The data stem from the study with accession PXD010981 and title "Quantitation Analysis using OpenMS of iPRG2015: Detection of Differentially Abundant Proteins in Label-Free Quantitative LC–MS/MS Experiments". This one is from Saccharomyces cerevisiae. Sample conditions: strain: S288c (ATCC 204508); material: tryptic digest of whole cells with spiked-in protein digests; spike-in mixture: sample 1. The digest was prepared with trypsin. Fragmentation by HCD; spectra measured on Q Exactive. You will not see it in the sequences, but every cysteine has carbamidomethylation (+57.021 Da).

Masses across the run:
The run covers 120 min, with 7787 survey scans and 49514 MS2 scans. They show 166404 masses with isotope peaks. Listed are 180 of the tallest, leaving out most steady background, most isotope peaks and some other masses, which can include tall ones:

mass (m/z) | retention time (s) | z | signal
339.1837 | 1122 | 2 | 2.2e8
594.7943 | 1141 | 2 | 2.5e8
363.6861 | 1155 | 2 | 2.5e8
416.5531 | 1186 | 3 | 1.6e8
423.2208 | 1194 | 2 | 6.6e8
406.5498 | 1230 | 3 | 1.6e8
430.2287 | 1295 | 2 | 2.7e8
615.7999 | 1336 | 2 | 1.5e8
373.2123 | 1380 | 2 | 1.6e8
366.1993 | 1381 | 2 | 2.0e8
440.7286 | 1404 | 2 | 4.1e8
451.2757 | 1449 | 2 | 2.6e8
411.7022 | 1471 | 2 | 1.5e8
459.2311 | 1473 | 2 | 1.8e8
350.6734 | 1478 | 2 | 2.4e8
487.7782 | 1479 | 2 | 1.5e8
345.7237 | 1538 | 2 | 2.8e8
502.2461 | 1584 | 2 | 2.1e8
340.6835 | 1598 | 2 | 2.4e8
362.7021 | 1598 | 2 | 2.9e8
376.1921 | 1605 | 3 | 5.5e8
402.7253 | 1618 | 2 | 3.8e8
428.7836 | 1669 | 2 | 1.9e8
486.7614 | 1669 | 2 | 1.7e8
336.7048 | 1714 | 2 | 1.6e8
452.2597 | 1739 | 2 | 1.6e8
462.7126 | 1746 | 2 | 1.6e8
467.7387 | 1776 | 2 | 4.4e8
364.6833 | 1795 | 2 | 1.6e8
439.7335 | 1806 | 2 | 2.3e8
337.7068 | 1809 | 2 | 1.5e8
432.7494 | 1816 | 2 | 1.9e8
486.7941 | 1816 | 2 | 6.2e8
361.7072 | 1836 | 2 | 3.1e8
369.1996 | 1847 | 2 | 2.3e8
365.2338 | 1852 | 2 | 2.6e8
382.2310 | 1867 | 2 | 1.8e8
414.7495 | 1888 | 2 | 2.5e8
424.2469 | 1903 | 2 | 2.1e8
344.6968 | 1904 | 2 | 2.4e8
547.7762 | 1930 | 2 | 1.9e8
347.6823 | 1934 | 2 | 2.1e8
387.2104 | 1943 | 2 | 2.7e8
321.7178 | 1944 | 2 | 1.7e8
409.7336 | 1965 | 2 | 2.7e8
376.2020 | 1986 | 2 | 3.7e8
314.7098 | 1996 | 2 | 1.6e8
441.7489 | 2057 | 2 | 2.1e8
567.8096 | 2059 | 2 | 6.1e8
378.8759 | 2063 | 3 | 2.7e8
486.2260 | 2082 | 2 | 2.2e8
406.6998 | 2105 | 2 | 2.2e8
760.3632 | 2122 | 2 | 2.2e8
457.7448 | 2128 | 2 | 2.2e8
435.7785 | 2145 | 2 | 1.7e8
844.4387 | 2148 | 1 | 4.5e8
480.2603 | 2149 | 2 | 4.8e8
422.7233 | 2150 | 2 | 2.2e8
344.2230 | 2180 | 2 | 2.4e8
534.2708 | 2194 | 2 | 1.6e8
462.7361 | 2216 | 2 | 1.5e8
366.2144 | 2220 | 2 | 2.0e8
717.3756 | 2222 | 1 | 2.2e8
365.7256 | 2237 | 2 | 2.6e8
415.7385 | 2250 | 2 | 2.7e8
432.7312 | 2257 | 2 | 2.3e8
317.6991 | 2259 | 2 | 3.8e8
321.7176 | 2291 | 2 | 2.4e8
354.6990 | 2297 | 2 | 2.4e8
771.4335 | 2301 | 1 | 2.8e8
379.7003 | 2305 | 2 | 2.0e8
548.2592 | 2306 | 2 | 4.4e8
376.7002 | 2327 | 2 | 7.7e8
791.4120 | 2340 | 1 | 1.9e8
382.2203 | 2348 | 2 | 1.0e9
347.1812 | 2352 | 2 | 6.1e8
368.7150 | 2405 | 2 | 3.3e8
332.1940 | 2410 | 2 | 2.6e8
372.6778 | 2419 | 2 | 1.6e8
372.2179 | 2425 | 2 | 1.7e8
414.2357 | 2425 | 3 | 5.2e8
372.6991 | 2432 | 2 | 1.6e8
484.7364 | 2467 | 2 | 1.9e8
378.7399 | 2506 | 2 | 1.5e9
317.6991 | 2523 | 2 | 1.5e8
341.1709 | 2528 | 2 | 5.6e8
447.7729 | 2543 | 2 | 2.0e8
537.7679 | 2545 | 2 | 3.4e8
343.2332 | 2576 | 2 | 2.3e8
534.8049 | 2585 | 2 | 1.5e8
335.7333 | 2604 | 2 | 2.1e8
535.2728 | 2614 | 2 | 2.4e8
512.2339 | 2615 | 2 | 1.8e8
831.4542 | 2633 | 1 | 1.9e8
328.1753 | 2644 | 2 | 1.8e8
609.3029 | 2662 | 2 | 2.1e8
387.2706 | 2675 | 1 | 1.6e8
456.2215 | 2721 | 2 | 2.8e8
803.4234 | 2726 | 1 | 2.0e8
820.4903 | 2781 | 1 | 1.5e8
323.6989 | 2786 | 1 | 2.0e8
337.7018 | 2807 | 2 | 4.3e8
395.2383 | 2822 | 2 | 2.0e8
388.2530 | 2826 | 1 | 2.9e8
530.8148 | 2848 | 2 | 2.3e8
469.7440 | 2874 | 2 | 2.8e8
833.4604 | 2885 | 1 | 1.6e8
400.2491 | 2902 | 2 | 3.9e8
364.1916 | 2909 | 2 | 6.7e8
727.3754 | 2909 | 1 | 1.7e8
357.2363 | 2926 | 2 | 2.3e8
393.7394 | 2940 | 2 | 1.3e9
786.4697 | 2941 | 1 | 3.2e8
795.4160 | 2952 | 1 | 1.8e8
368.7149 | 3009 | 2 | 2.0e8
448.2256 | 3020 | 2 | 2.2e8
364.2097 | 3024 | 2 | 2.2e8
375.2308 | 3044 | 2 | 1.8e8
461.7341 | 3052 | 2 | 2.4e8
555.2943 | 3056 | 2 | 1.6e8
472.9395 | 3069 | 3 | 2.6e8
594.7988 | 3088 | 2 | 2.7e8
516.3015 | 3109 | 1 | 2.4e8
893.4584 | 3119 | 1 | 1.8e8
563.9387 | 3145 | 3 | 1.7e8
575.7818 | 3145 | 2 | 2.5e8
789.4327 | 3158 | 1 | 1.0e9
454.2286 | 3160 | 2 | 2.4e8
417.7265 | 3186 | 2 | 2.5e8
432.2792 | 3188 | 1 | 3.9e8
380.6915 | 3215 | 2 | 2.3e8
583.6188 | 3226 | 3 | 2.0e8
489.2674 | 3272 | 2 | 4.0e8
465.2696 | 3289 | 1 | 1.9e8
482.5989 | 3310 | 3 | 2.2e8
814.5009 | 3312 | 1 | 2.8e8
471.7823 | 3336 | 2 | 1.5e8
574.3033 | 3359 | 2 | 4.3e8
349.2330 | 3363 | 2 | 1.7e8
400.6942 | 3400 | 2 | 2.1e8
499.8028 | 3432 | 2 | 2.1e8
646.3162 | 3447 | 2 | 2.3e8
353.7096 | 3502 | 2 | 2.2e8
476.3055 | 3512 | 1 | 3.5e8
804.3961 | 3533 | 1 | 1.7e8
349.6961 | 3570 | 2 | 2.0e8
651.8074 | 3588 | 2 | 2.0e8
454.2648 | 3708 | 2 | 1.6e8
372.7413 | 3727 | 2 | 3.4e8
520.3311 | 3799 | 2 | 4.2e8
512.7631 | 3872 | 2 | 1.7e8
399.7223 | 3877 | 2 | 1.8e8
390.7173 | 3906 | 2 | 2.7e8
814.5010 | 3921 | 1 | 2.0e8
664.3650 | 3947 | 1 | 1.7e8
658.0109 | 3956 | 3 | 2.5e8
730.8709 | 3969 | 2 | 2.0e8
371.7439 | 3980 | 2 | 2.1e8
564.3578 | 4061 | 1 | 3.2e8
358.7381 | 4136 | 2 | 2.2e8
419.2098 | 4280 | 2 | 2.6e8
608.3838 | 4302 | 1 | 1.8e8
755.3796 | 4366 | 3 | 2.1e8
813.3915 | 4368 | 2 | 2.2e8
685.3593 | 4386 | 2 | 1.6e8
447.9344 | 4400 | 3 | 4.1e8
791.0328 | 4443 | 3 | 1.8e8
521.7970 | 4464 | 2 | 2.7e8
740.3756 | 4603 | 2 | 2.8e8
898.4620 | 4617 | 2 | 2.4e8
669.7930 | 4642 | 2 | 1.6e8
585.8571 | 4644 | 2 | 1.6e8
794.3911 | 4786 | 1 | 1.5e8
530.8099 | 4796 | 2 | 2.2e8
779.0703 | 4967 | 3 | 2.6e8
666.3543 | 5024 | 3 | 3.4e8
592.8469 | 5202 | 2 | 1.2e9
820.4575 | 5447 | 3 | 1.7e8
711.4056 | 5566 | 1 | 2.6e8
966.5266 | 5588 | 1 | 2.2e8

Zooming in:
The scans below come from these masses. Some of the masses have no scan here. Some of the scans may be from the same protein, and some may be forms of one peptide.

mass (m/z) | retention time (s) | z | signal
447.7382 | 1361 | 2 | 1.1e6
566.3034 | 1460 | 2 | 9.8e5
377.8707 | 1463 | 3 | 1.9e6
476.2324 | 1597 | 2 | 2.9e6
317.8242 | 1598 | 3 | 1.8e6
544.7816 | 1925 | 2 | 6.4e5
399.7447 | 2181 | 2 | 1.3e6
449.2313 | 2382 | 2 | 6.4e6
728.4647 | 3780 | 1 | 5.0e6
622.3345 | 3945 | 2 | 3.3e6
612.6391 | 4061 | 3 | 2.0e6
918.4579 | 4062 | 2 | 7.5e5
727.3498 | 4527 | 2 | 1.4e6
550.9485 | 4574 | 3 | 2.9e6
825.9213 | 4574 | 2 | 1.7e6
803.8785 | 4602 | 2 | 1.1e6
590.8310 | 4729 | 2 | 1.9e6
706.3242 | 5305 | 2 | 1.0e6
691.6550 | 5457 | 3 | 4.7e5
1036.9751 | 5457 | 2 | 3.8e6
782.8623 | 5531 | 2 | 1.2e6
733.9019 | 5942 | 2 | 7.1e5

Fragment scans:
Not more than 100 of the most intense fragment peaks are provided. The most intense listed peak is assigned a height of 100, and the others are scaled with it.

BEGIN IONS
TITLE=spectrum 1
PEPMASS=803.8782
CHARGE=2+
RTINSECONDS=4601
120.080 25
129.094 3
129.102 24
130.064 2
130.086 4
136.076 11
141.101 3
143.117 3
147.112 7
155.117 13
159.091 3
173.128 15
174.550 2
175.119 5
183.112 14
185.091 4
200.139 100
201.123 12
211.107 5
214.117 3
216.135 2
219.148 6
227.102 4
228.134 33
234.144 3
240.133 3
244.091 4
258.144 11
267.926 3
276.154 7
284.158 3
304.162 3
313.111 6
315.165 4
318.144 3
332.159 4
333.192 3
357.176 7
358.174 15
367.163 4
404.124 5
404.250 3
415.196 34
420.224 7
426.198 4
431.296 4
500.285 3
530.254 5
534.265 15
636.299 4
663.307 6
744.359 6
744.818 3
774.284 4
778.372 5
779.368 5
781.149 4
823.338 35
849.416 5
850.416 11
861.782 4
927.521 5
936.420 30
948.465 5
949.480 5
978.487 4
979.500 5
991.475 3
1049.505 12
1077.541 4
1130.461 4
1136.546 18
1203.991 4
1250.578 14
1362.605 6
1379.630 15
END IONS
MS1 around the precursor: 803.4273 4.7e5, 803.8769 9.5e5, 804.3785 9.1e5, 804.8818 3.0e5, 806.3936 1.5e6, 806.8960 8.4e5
Top candidate: NIENSLLCENWSK
ID confidence: confident
Alternative assignments: none close
Source protein: Choline kinase (CKI1, P20485)
Marked peaks:
ion	m/z
y1	147.112
y2	234.144
y3	420.224
y4	534.265
y5	663.307
y6	823.338
y7	936.420
y8	1049.505
y9	1136.546
y10	1250.578
y11	1379.630
b2	228.134
b3	357.176
y1-H2O	129.102
y1-NH3	130.086
y2-H2O	216.135
y11-NH3	1362.605
b2-NH3	211.107
a2	200.139
internal-SL-CO	173.128
internal-SL-H2O	183.112
internal-SL	201.123
internal-EN	244.091
internal-NSL	315.165
internal-CEN	404.124
imm. W	159.091

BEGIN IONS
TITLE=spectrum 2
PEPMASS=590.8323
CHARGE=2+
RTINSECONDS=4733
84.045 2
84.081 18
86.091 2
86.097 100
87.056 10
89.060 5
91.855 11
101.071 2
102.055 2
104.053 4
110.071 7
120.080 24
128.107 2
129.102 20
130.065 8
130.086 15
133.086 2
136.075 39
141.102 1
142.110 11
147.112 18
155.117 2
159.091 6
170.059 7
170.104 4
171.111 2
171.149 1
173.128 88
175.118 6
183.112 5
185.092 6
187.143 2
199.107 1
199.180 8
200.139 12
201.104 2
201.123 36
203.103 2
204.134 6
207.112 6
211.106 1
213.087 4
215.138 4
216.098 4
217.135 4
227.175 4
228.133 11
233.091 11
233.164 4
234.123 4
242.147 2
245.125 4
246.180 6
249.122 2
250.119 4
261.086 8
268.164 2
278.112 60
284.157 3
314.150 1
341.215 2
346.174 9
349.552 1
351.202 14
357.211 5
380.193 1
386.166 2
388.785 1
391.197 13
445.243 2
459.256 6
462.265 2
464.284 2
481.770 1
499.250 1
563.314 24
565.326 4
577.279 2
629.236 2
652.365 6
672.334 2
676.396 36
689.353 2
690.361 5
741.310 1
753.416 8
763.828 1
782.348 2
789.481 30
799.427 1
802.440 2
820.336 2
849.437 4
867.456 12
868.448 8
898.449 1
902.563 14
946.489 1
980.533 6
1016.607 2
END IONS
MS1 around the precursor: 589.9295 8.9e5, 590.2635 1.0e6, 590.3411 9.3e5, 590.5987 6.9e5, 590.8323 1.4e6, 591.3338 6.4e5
Top candidate: SLINTSTIFGK
ID confidence: confident
Alternative assignments: none close
Source protein: Oxysterol-binding protein homolog 2 (OSH2, Q12451)
Marked peaks:
ion	m/z
y1	147.112
y2	204.134
y3	351.202
y4	464.284
y5	565.326
y6	652.365
y7	753.416
y8	867.456
y9	980.533
b2	201.123
y1-H2O	129.102
y1-NH3	130.086
y8-H2O	849.437
y9-H2O(2+)	481.770
b2-H2O	183.112
a2	173.128
internal-LIN	341.215
imm. K-NH3	84.081
imm. L/I	86.097
imm. N	87.056
imm. F	120.080

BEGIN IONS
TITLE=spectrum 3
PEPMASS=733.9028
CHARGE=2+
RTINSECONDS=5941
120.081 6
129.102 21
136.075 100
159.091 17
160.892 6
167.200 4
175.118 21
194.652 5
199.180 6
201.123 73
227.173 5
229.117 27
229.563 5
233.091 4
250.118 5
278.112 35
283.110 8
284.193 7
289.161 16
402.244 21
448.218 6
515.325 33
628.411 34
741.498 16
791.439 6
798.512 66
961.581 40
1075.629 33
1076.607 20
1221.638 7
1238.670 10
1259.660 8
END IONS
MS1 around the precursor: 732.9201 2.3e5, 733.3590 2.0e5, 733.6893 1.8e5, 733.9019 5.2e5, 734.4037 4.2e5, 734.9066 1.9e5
Top candidate: DIYNYGLIILNR
ID confidence: confident
Alternative assignments: none close
Source protein: mRNA-decapping enzyme subunit 1 (DCP1, Q12517)
Marked peaks:
ion	m/z
y1	175.118
y2	289.161
y3	402.244
y4	515.325
y5	628.411
y6	741.498
y7	798.512
y8	961.581
y9	1075.629
y10	1238.670
b2	229.117
a2	201.123
internal-LI-CO	199.180
internal-LI	227.173
internal-YN-CO	250.118
internal-YN	278.112
internal-GLI	284.193
internal-NYGL	448.218
imm. Y	136.075

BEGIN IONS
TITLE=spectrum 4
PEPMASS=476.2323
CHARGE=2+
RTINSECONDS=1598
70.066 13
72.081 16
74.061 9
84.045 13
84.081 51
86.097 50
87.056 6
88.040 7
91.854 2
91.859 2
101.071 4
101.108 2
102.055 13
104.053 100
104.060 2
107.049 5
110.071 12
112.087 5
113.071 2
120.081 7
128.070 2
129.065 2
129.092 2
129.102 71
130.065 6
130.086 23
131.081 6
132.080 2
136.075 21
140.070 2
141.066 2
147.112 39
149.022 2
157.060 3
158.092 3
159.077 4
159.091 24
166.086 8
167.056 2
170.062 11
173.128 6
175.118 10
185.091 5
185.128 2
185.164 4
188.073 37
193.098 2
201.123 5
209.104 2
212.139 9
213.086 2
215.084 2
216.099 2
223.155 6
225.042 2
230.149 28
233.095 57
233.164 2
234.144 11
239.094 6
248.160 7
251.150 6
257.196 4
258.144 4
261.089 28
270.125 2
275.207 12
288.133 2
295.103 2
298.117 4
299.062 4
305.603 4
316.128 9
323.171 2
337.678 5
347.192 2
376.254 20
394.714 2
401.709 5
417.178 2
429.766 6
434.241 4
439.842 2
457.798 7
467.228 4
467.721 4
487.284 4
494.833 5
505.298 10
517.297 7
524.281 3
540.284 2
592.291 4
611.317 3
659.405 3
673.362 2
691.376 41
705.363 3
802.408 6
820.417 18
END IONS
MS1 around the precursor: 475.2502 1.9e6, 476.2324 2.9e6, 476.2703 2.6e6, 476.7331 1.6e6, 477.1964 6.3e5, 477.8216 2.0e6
Top candidate: MEWETKK
ID confidence: confident
Alternative assignments: none close
Source protein: Aspartate-semialdehyde dehydrogenase (HOM2, P13663)
Marked peaks:
ion	m/z
y1	147.112
y2	275.207
y3	376.254
y4	505.298
y5	691.376
y6	820.417
b2	261.089
y1-H2O	129.102
y1-NH3	130.086
y2-H2O	257.196
y4-H2O	487.284
y5-H2O	673.362
y5-NH3(2+)	337.678
y6-H2O	802.408
y6-H2O(2+)	401.709
a2	233.095
p-H2O(2+)	467.228
p-NH3(2+)	467.721
internal-WET	417.178
imm. T	74.061
imm. E-H2O	84.045
imm. K-NH3	84.081
imm. K	101.108
imm. E	102.055
imm. M	104.053
imm. W	159.091

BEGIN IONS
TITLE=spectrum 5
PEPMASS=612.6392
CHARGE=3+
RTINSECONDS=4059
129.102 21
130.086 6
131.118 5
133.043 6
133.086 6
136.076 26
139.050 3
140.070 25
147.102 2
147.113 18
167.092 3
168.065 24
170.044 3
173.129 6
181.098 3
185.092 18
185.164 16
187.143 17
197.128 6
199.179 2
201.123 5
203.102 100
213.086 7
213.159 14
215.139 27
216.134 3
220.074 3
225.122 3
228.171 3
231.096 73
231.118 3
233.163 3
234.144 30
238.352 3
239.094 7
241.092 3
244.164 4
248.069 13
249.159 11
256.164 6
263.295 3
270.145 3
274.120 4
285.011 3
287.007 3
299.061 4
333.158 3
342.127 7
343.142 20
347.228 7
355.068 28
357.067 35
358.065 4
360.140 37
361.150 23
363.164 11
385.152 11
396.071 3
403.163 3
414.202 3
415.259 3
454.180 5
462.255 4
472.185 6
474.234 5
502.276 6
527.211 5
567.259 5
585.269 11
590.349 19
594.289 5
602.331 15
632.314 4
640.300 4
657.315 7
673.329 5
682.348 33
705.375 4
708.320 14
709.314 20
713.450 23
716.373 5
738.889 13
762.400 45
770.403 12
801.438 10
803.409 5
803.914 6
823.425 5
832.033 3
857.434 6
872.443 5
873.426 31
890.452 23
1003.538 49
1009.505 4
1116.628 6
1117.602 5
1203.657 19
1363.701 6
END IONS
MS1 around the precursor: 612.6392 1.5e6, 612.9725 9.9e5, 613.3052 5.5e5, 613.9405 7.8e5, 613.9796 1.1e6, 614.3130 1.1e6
Top candidate: TEEICSILQGDKDISK
ID confidence: confident
Alternative assignments: none close
Source protein: Protein DOS2 (DOS2, P54858)
Marked peaks:
ion	m/z
y1	147.113
y2	234.144
y3	347.228
y4	462.255
y5	590.349
y6	705.375
y7	762.400
y8	890.452
y9	1003.538
y9(2+)	502.276
y10	1116.628
y11	1203.657
y11(2+)	602.331
y12(2+)	682.348
y13(2+)	738.889
y14(2+)	803.409
b2	231.096
b3	360.140
y1-H2O	129.102
y1-NH3	130.086
y2-H2O	216.134
y8-H2O	872.443
y8-NH3	873.426
b2-H2O	213.086
b3-H2O	342.127
a2	203.102
internal-SI-CO	173.129
internal-SI	201.123
internal-CS-CO	220.074
internal-CS	248.069
internal-IC	274.120
internal-ICS-H2O	343.142
internal-ICS	361.150
internal-EIC-H2O	385.152
internal-EIC	403.163
internal-ICSI	474.234
imm. C(cam)	133.043
y14(2+) M+1	803.914

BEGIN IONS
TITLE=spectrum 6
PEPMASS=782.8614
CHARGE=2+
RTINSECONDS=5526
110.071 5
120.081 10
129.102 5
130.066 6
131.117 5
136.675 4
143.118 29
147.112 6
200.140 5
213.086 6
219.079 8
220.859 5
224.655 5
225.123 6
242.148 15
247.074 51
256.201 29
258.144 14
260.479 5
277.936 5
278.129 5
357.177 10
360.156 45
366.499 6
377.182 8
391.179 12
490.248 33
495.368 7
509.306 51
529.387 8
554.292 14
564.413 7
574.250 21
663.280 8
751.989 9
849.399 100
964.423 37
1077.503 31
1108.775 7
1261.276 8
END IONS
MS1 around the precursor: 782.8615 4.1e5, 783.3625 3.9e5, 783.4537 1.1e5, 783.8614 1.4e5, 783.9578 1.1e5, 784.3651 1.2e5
Top candidate: MDLQLDPFDVDEK
ID confidence: confident
Alternative assignments: none close
Source protein: Protein DOS2 (DOS2, P54858)
Marked peaks:
ion	m/z
y1	147.112
y3	391.179
y4	490.248
y7	849.399
y8	964.423
y9	1077.503
b2	247.074
b3	360.156
y1-H2O	129.102
y2-H2O	258.144
a2	219.079
internal-DP	213.086
internal-LQ	242.148
internal-DLQ	357.177
internal-PFDVD	574.250
imm. F	120.081

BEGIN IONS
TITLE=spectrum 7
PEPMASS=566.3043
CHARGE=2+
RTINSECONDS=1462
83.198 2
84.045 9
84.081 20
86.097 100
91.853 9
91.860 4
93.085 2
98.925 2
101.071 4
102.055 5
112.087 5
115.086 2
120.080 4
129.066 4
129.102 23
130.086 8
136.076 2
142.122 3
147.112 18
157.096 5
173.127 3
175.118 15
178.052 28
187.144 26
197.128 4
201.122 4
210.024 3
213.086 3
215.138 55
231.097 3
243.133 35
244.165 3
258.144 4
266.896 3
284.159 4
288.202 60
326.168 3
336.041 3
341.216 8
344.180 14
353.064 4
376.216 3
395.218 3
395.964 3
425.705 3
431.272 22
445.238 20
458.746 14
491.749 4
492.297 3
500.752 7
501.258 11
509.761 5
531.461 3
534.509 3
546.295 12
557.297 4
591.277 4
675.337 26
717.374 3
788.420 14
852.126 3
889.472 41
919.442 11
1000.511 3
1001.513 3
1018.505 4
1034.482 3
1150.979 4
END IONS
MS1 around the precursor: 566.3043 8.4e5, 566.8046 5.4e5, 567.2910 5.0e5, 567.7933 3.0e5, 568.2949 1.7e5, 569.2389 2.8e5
Top candidate: IETLEDKQR
ID confidence: confident
Alternative assignments: none close
Source protein: Prefoldin subunit 4 (GIM3, P53900)
Marked peaks:
ion	m/z
y1	175.118
y3	431.272
y4	546.295
y5	675.337
y6	788.420
y7	889.472
y7(2+)	445.238
y8	1018.505
y8(2+)	509.761
b2	243.133
b3	344.180
y8-H2O	1000.511
y8-H2O(2+)	500.752
b3-H2O	326.168
a2	215.138
p-H2O(2+)	557.297
internal-ET-H2O	213.086
internal-ET	231.097
imm. E-H2O	84.045
imm. K-NH3	84.081
imm. L/I	86.097
imm. Q	101.071
imm. E	102.055
imm. R-NH3	112.087

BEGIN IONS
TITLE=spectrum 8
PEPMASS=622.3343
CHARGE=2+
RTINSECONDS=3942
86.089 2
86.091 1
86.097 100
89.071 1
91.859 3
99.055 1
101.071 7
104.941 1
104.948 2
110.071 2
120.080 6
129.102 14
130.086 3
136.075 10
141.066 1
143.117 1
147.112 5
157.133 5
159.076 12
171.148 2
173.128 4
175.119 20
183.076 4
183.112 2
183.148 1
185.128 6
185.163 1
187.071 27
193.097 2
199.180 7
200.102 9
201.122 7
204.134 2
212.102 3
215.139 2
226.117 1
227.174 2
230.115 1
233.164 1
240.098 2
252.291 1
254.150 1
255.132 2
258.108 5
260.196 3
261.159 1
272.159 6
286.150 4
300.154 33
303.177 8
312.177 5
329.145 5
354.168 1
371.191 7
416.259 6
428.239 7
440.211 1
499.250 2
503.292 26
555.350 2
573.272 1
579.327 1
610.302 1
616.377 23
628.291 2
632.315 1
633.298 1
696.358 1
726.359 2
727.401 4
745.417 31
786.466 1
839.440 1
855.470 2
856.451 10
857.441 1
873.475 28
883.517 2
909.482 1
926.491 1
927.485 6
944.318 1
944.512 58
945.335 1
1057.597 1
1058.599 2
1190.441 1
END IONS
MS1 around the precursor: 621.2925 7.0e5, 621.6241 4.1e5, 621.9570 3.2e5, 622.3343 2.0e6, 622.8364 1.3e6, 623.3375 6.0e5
Top candidate: DAIAQELSLQR
ID confidence: confident
Alternative assignments: none close
Source protein: Prefoldin subunit 4 (GIM3, P53900)
Marked peaks:
ion	m/z
y1	175.119
y2	303.177
y3	416.259
y4	503.292
y5	616.377
y6	745.417
y7	873.475
y8	944.512
y9	1057.597
b2	187.071
b3	300.154
b4	371.191
b5	499.250
b6	628.291
y2-NH3	286.150
y6-H2O	727.401
y7-H2O	855.470
y7-NH3	856.451
y7-H2O(2+)	428.239
y8-NH3	927.485
a2	159.076
a3	272.159
internal-AI-CO	157.133
internal-LS-CO	173.128
internal-LS-H2O	183.112
internal-AI	185.128
internal-AQ	200.102
internal-LS	201.122
internal-QE-CO	230.115
internal-QE-H2O	240.098
internal-QE	258.108
internal-AQE	329.145
imm. L/I	86.097
imm. Q	101.071

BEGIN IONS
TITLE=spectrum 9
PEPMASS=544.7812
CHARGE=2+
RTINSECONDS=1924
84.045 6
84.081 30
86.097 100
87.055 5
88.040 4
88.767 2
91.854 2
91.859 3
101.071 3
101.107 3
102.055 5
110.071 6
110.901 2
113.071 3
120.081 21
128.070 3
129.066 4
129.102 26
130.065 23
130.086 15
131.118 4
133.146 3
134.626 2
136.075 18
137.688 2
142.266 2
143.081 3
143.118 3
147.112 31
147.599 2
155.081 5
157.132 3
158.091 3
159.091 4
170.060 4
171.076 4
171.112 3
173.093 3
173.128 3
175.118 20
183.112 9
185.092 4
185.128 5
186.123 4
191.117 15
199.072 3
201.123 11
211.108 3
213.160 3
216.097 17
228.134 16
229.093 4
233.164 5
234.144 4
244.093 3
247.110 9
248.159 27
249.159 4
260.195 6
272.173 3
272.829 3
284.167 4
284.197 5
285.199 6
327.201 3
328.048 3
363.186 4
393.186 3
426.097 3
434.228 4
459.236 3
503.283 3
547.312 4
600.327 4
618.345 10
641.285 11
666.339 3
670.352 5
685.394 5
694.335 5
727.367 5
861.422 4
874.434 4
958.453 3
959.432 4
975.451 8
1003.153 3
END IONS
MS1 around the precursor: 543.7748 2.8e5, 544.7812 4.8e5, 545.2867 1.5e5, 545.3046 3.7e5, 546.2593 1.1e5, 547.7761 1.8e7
Top candidate: INNEALADTK
ID confidence: confident
Alternative assignments: none close
Source protein: MIOREX complex component 1 (MRX1, P40050)
Marked peaks:
ion	m/z
y1	147.112
y2	248.159
y3	363.186
y4	434.228
y5	547.312
y6	618.345
y8	861.422
b2	228.134
y1-H2O	129.102
y1-NH3	130.086
y6-H2O	600.327
y9-NH3	958.453
b2-NH3	211.108
imm. E-H2O	84.045
imm. K-NH3	84.081
imm. L/I	86.097
imm. N	87.055
imm. D	88.040
imm. K	101.107
imm. E	102.055

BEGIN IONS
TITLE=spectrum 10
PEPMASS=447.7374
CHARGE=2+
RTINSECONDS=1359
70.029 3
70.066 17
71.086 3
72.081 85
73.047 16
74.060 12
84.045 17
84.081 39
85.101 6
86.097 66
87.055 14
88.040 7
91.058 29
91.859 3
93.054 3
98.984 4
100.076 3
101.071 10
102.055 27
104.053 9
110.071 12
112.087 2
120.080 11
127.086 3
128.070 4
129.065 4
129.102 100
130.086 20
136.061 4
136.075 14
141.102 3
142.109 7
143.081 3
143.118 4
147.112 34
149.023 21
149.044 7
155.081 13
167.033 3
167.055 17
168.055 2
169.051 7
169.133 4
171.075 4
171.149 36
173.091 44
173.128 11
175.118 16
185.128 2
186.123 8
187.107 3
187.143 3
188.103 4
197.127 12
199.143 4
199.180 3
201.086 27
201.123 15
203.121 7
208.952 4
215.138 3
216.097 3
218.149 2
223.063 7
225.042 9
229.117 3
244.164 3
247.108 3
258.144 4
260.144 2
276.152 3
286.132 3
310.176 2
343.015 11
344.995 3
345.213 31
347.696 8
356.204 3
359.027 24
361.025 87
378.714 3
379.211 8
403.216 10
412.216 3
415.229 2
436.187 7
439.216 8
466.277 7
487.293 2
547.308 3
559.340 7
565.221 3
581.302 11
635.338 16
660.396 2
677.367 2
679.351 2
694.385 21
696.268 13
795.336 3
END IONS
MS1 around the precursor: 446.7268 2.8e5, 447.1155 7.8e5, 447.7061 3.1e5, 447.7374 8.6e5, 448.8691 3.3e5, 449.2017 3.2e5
Top candidate: AELDRYK
ID confidence: probable
Alternative assignments: none close
Source protein: 26S proteasome complex subunit SEM1 (SEM1, O94742)
Marked peaks:
ion	m/z
y1	147.112
y2	310.176
y3	466.277
y4	581.302
y5	694.385
y5(2+)	347.696
y6(2+)	412.216
b2	201.086
y1-H2O	129.102
y1-NH3	130.086
y6-H2O(2+)	403.216
a2	173.091
imm. E-H2O	84.045
imm. K-NH3	84.081
imm. L/I	86.097
imm. D	88.040
imm. E	102.055
imm. R-NH3	112.087
imm. Y	136.075

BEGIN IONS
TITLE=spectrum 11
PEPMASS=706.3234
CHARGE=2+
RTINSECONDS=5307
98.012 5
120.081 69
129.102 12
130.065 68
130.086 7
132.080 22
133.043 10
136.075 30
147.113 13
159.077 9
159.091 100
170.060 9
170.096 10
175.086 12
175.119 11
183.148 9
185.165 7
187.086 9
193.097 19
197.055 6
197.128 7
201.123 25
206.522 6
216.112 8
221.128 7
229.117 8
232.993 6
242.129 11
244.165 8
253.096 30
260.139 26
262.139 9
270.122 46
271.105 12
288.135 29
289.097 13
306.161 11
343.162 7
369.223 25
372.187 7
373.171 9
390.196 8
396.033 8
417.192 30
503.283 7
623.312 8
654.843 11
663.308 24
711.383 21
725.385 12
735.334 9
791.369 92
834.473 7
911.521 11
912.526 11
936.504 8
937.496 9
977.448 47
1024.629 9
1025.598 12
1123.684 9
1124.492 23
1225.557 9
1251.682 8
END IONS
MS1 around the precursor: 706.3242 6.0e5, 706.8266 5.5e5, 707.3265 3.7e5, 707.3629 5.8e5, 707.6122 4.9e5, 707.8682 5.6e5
Top candidate: WTFWGACLQDK
ID confidence: confident
Alternative assignments: none close
Source protein: Protein SUR7 (SUR7, P54003)
Marked peaks:
ion	m/z
y1	147.113
y2	262.139
y3	390.196
y4	503.283
y5	663.308
y7	791.369
y8	977.448
y10	1225.557
b2	288.135
y1-H2O	129.102
y1-NH3	130.086
y3-H2O	372.187
y3-NH3	373.171
b2-H2O	270.122
b3-H2O	417.192
a2	260.139
internal-GAC	289.097
imm. F	120.081
imm. C(cam)	133.043
imm. W	159.091

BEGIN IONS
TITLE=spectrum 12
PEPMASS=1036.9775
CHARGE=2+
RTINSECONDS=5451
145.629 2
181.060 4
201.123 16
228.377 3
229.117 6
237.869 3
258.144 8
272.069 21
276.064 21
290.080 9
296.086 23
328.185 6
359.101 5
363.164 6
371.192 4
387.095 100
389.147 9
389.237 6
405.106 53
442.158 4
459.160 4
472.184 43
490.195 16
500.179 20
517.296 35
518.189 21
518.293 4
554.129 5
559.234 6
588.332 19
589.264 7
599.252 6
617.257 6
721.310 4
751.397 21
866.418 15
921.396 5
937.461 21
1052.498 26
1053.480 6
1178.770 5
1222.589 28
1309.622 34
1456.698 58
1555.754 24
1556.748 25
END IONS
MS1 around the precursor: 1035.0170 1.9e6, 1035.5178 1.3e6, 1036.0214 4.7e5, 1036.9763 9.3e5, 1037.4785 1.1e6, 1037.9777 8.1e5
Top candidate: ECDIVFSGLDADYAGAIEK
ID confidence: confident
Alternative assignments: none close
Source protein: Aspartate-semialdehyde dehydrogenase (HOM2, P13663)
Marked peaks:
ion	m/z
y3	389.237
y5	517.296
y6	588.332
y7	751.397
y8	866.418
y9	937.461
y12	1222.589
y13	1309.622
y14	1456.698
y15	1555.754
b2	290.080
b3	405.106
b4	518.189
b5	617.257
y2-H2O	258.144
b2-H2O	272.069
b3-H2O	387.095
b4-H2O	500.179
b5-H2O	599.252
a4	490.195
a5	589.264
internal-DI-CO	201.123
internal-DI	229.117
internal-CD	276.064
internal-DIV	328.185
internal-YAGA	363.164
internal-GAIE	371.192
internal-CDI	389.147
y15 M+1	1556.748

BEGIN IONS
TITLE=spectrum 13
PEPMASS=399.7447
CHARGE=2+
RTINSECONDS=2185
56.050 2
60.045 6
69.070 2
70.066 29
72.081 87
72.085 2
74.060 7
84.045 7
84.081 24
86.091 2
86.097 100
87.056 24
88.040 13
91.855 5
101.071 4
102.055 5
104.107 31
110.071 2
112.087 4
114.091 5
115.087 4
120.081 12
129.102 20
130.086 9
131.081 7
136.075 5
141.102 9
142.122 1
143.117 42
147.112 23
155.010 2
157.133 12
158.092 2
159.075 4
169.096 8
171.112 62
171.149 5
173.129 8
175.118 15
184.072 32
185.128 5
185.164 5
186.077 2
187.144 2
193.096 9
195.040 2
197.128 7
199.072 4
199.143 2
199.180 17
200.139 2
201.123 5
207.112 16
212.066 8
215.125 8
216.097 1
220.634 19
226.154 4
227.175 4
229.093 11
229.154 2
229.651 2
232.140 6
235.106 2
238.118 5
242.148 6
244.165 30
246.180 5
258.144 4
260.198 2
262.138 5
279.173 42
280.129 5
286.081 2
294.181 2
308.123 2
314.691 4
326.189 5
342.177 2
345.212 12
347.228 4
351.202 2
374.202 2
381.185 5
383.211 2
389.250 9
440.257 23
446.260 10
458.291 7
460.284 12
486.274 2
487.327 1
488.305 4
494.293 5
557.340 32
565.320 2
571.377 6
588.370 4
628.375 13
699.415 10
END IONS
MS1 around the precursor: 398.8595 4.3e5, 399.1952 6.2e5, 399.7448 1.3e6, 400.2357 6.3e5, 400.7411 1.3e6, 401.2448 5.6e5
Top candidate: VAAPATLR
ID confidence: confident
Alternative assignments: none close
Source protein: Serine/threonine-protein kinase KIN2 (KIN2, P13186)
Marked peaks:
ion	m/z
y1	175.118
y3	389.250
y4	460.284
y5	557.340
y5(2+)	279.173
y6	628.375
y6(2+)	314.691
y7	699.415
b2	171.112
b3	242.148
y1-NH3	158.092
a2	143.117
internal-AP-CO	141.102
internal-AP	169.096
imm. P	70.066
imm. V	72.081
imm. T	74.060
imm. L/I	86.097
imm. R-NH3	112.087

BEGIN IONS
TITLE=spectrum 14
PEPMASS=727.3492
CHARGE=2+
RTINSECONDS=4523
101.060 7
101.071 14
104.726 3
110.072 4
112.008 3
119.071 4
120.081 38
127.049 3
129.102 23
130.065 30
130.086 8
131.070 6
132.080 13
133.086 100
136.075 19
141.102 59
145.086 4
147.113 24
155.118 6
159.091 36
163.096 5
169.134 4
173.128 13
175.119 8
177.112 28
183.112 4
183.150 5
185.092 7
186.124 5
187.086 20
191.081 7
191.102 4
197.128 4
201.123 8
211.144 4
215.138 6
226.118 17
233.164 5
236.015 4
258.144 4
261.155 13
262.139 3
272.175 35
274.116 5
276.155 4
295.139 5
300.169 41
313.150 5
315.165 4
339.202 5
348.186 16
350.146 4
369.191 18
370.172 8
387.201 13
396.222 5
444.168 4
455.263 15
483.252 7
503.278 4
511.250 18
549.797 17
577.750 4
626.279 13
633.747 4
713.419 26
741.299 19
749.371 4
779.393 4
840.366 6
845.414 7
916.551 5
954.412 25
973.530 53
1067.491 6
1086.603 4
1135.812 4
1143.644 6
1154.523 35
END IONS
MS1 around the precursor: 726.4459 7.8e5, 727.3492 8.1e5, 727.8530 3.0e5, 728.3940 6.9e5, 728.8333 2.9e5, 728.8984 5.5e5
Top candidate: LWSINVDDYSNK
ID confidence: confident
Alternative assignments: none close
Source protein: Protein SOF1 (SOF1, P33750)
Marked peaks:
ion	m/z
y1	147.113
y2	261.155
y3	348.186
y4	511.250
y5	626.279
y6	741.299
y7	840.366
y8	954.412
y9	1067.491
y10	1154.523
b2	300.169
b3	387.201
y1-H2O	129.102
y1-NH3	130.086
b3-H2O	369.191
a2	272.175
internal-SIN	315.165
internal-NVDD	444.168
imm. Y	136.075
imm. W	159.091

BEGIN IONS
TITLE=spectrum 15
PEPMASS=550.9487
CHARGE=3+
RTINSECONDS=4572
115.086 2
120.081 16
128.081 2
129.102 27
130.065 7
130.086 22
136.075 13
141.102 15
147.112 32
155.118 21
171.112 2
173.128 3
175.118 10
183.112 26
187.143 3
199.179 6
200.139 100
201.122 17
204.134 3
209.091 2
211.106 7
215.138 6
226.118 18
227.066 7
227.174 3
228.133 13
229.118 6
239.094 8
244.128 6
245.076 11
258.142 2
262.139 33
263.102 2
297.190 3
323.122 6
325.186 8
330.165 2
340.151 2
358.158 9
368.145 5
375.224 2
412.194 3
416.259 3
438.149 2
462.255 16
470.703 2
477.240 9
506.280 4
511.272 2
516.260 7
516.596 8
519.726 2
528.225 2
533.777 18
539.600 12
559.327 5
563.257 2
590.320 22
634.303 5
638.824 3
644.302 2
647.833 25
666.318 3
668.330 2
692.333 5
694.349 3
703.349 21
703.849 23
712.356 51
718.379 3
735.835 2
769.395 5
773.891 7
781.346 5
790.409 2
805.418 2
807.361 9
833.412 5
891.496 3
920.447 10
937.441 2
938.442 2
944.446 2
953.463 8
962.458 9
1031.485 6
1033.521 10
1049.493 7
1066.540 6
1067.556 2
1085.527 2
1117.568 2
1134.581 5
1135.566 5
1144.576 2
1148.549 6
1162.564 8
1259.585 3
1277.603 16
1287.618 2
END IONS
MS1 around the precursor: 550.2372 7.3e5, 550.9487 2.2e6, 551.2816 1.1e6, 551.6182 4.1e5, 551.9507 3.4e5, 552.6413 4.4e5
Top candidate: NIEDLLYRGDSLDK
ID confidence: confident
Alternative assignments: none close
Source protein: Protein transport protein SEC22 (SEC22, P22214)
Marked peaks:
ion	m/z
y1	147.112
y2	262.139
y3	375.224
y4	462.255
y6	634.303
y7	790.409
y8	953.463
y8(2+)	477.240
y9	1066.540
y9(2+)	533.777
y10(2+)	590.320
y11(2+)	647.833
y12(2+)	712.356
b2	228.133
y1-H2O	129.102
y1-NH3	130.086
y2-H2O	244.128
y12-H2O(2+)	703.349
y12-NH3(2+)	703.849
b2-NH3	211.106
b3-NH3	340.151
b11-NH3	1259.585
a2	200.139
internal-SL-CO	173.128
internal-SL-H2O	183.112
internal-LL-CO	199.179
internal-SL	201.122
internal-ED-H2O	227.066
internal-LL	227.174
internal-DL	229.118
internal-ED	245.076
internal-IED	358.158
imm. Y	136.075

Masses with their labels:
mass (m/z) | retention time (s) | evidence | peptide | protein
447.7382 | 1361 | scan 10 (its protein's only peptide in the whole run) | AELDRYK | SEM1 (rests on one peptide)
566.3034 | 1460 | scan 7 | IETLEDKQR | GIM3
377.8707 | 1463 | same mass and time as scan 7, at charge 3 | IETLEDKQR | GIM3
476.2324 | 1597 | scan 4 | MEWETKK | HOM2
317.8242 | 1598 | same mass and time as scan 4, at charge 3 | MEWETKK | HOM2
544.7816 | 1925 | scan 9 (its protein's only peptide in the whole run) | INNEALADTK | MRX1 (rests on one peptide)
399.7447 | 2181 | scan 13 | VAAPATLR | KIN2
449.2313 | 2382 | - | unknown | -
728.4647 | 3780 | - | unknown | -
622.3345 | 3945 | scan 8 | DAIAQELSLQR | GIM3
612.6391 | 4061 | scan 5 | TEEICSILQGDKDISK | DOS2
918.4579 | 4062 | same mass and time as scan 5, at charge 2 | TEEICSILQGDKDISK | DOS2
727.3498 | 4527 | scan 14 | LWSINVDDYSNK | SOF1
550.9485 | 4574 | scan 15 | NIEDLLYRGDSLDK | SEC22
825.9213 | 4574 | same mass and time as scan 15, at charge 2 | NIEDLLYRGDSLDK | SEC22
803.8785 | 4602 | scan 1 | NIENSLLCENWSK | CKI1
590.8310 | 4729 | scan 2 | SLINTSTIFGK | OSH2
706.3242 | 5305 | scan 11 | WTFWGACLQDK | SUR7
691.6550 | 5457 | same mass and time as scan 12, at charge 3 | ECDIVFSGLDADYAGAIEK | HOM2
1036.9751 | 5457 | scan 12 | ECDIVFSGLDADYAGAIEK | HOM2
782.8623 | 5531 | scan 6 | MDLQLDPFDVDEK | DOS2
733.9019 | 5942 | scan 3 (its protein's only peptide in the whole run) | DIYNYGLIILNR | DCP1 (rests on one peptide)

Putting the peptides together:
- Scans 4 and 12: 2 peptides of Aspartate-semialdehyde dehydrogenase (HOM2, P13663). These scans cover residues 77-95 and 215-221 of its 365 residues.
- Scans 5 and 6: 2 peptides of Protein DOS2 (DOS2, P54858). These scans cover residues 173-201 of its 310 residues.
- Scans 7 and 8: 2 peptides of Prefoldin subunit 4 (GIM3, P53900). These scans cover residues 33-43 and 96-104 of its 129 residues.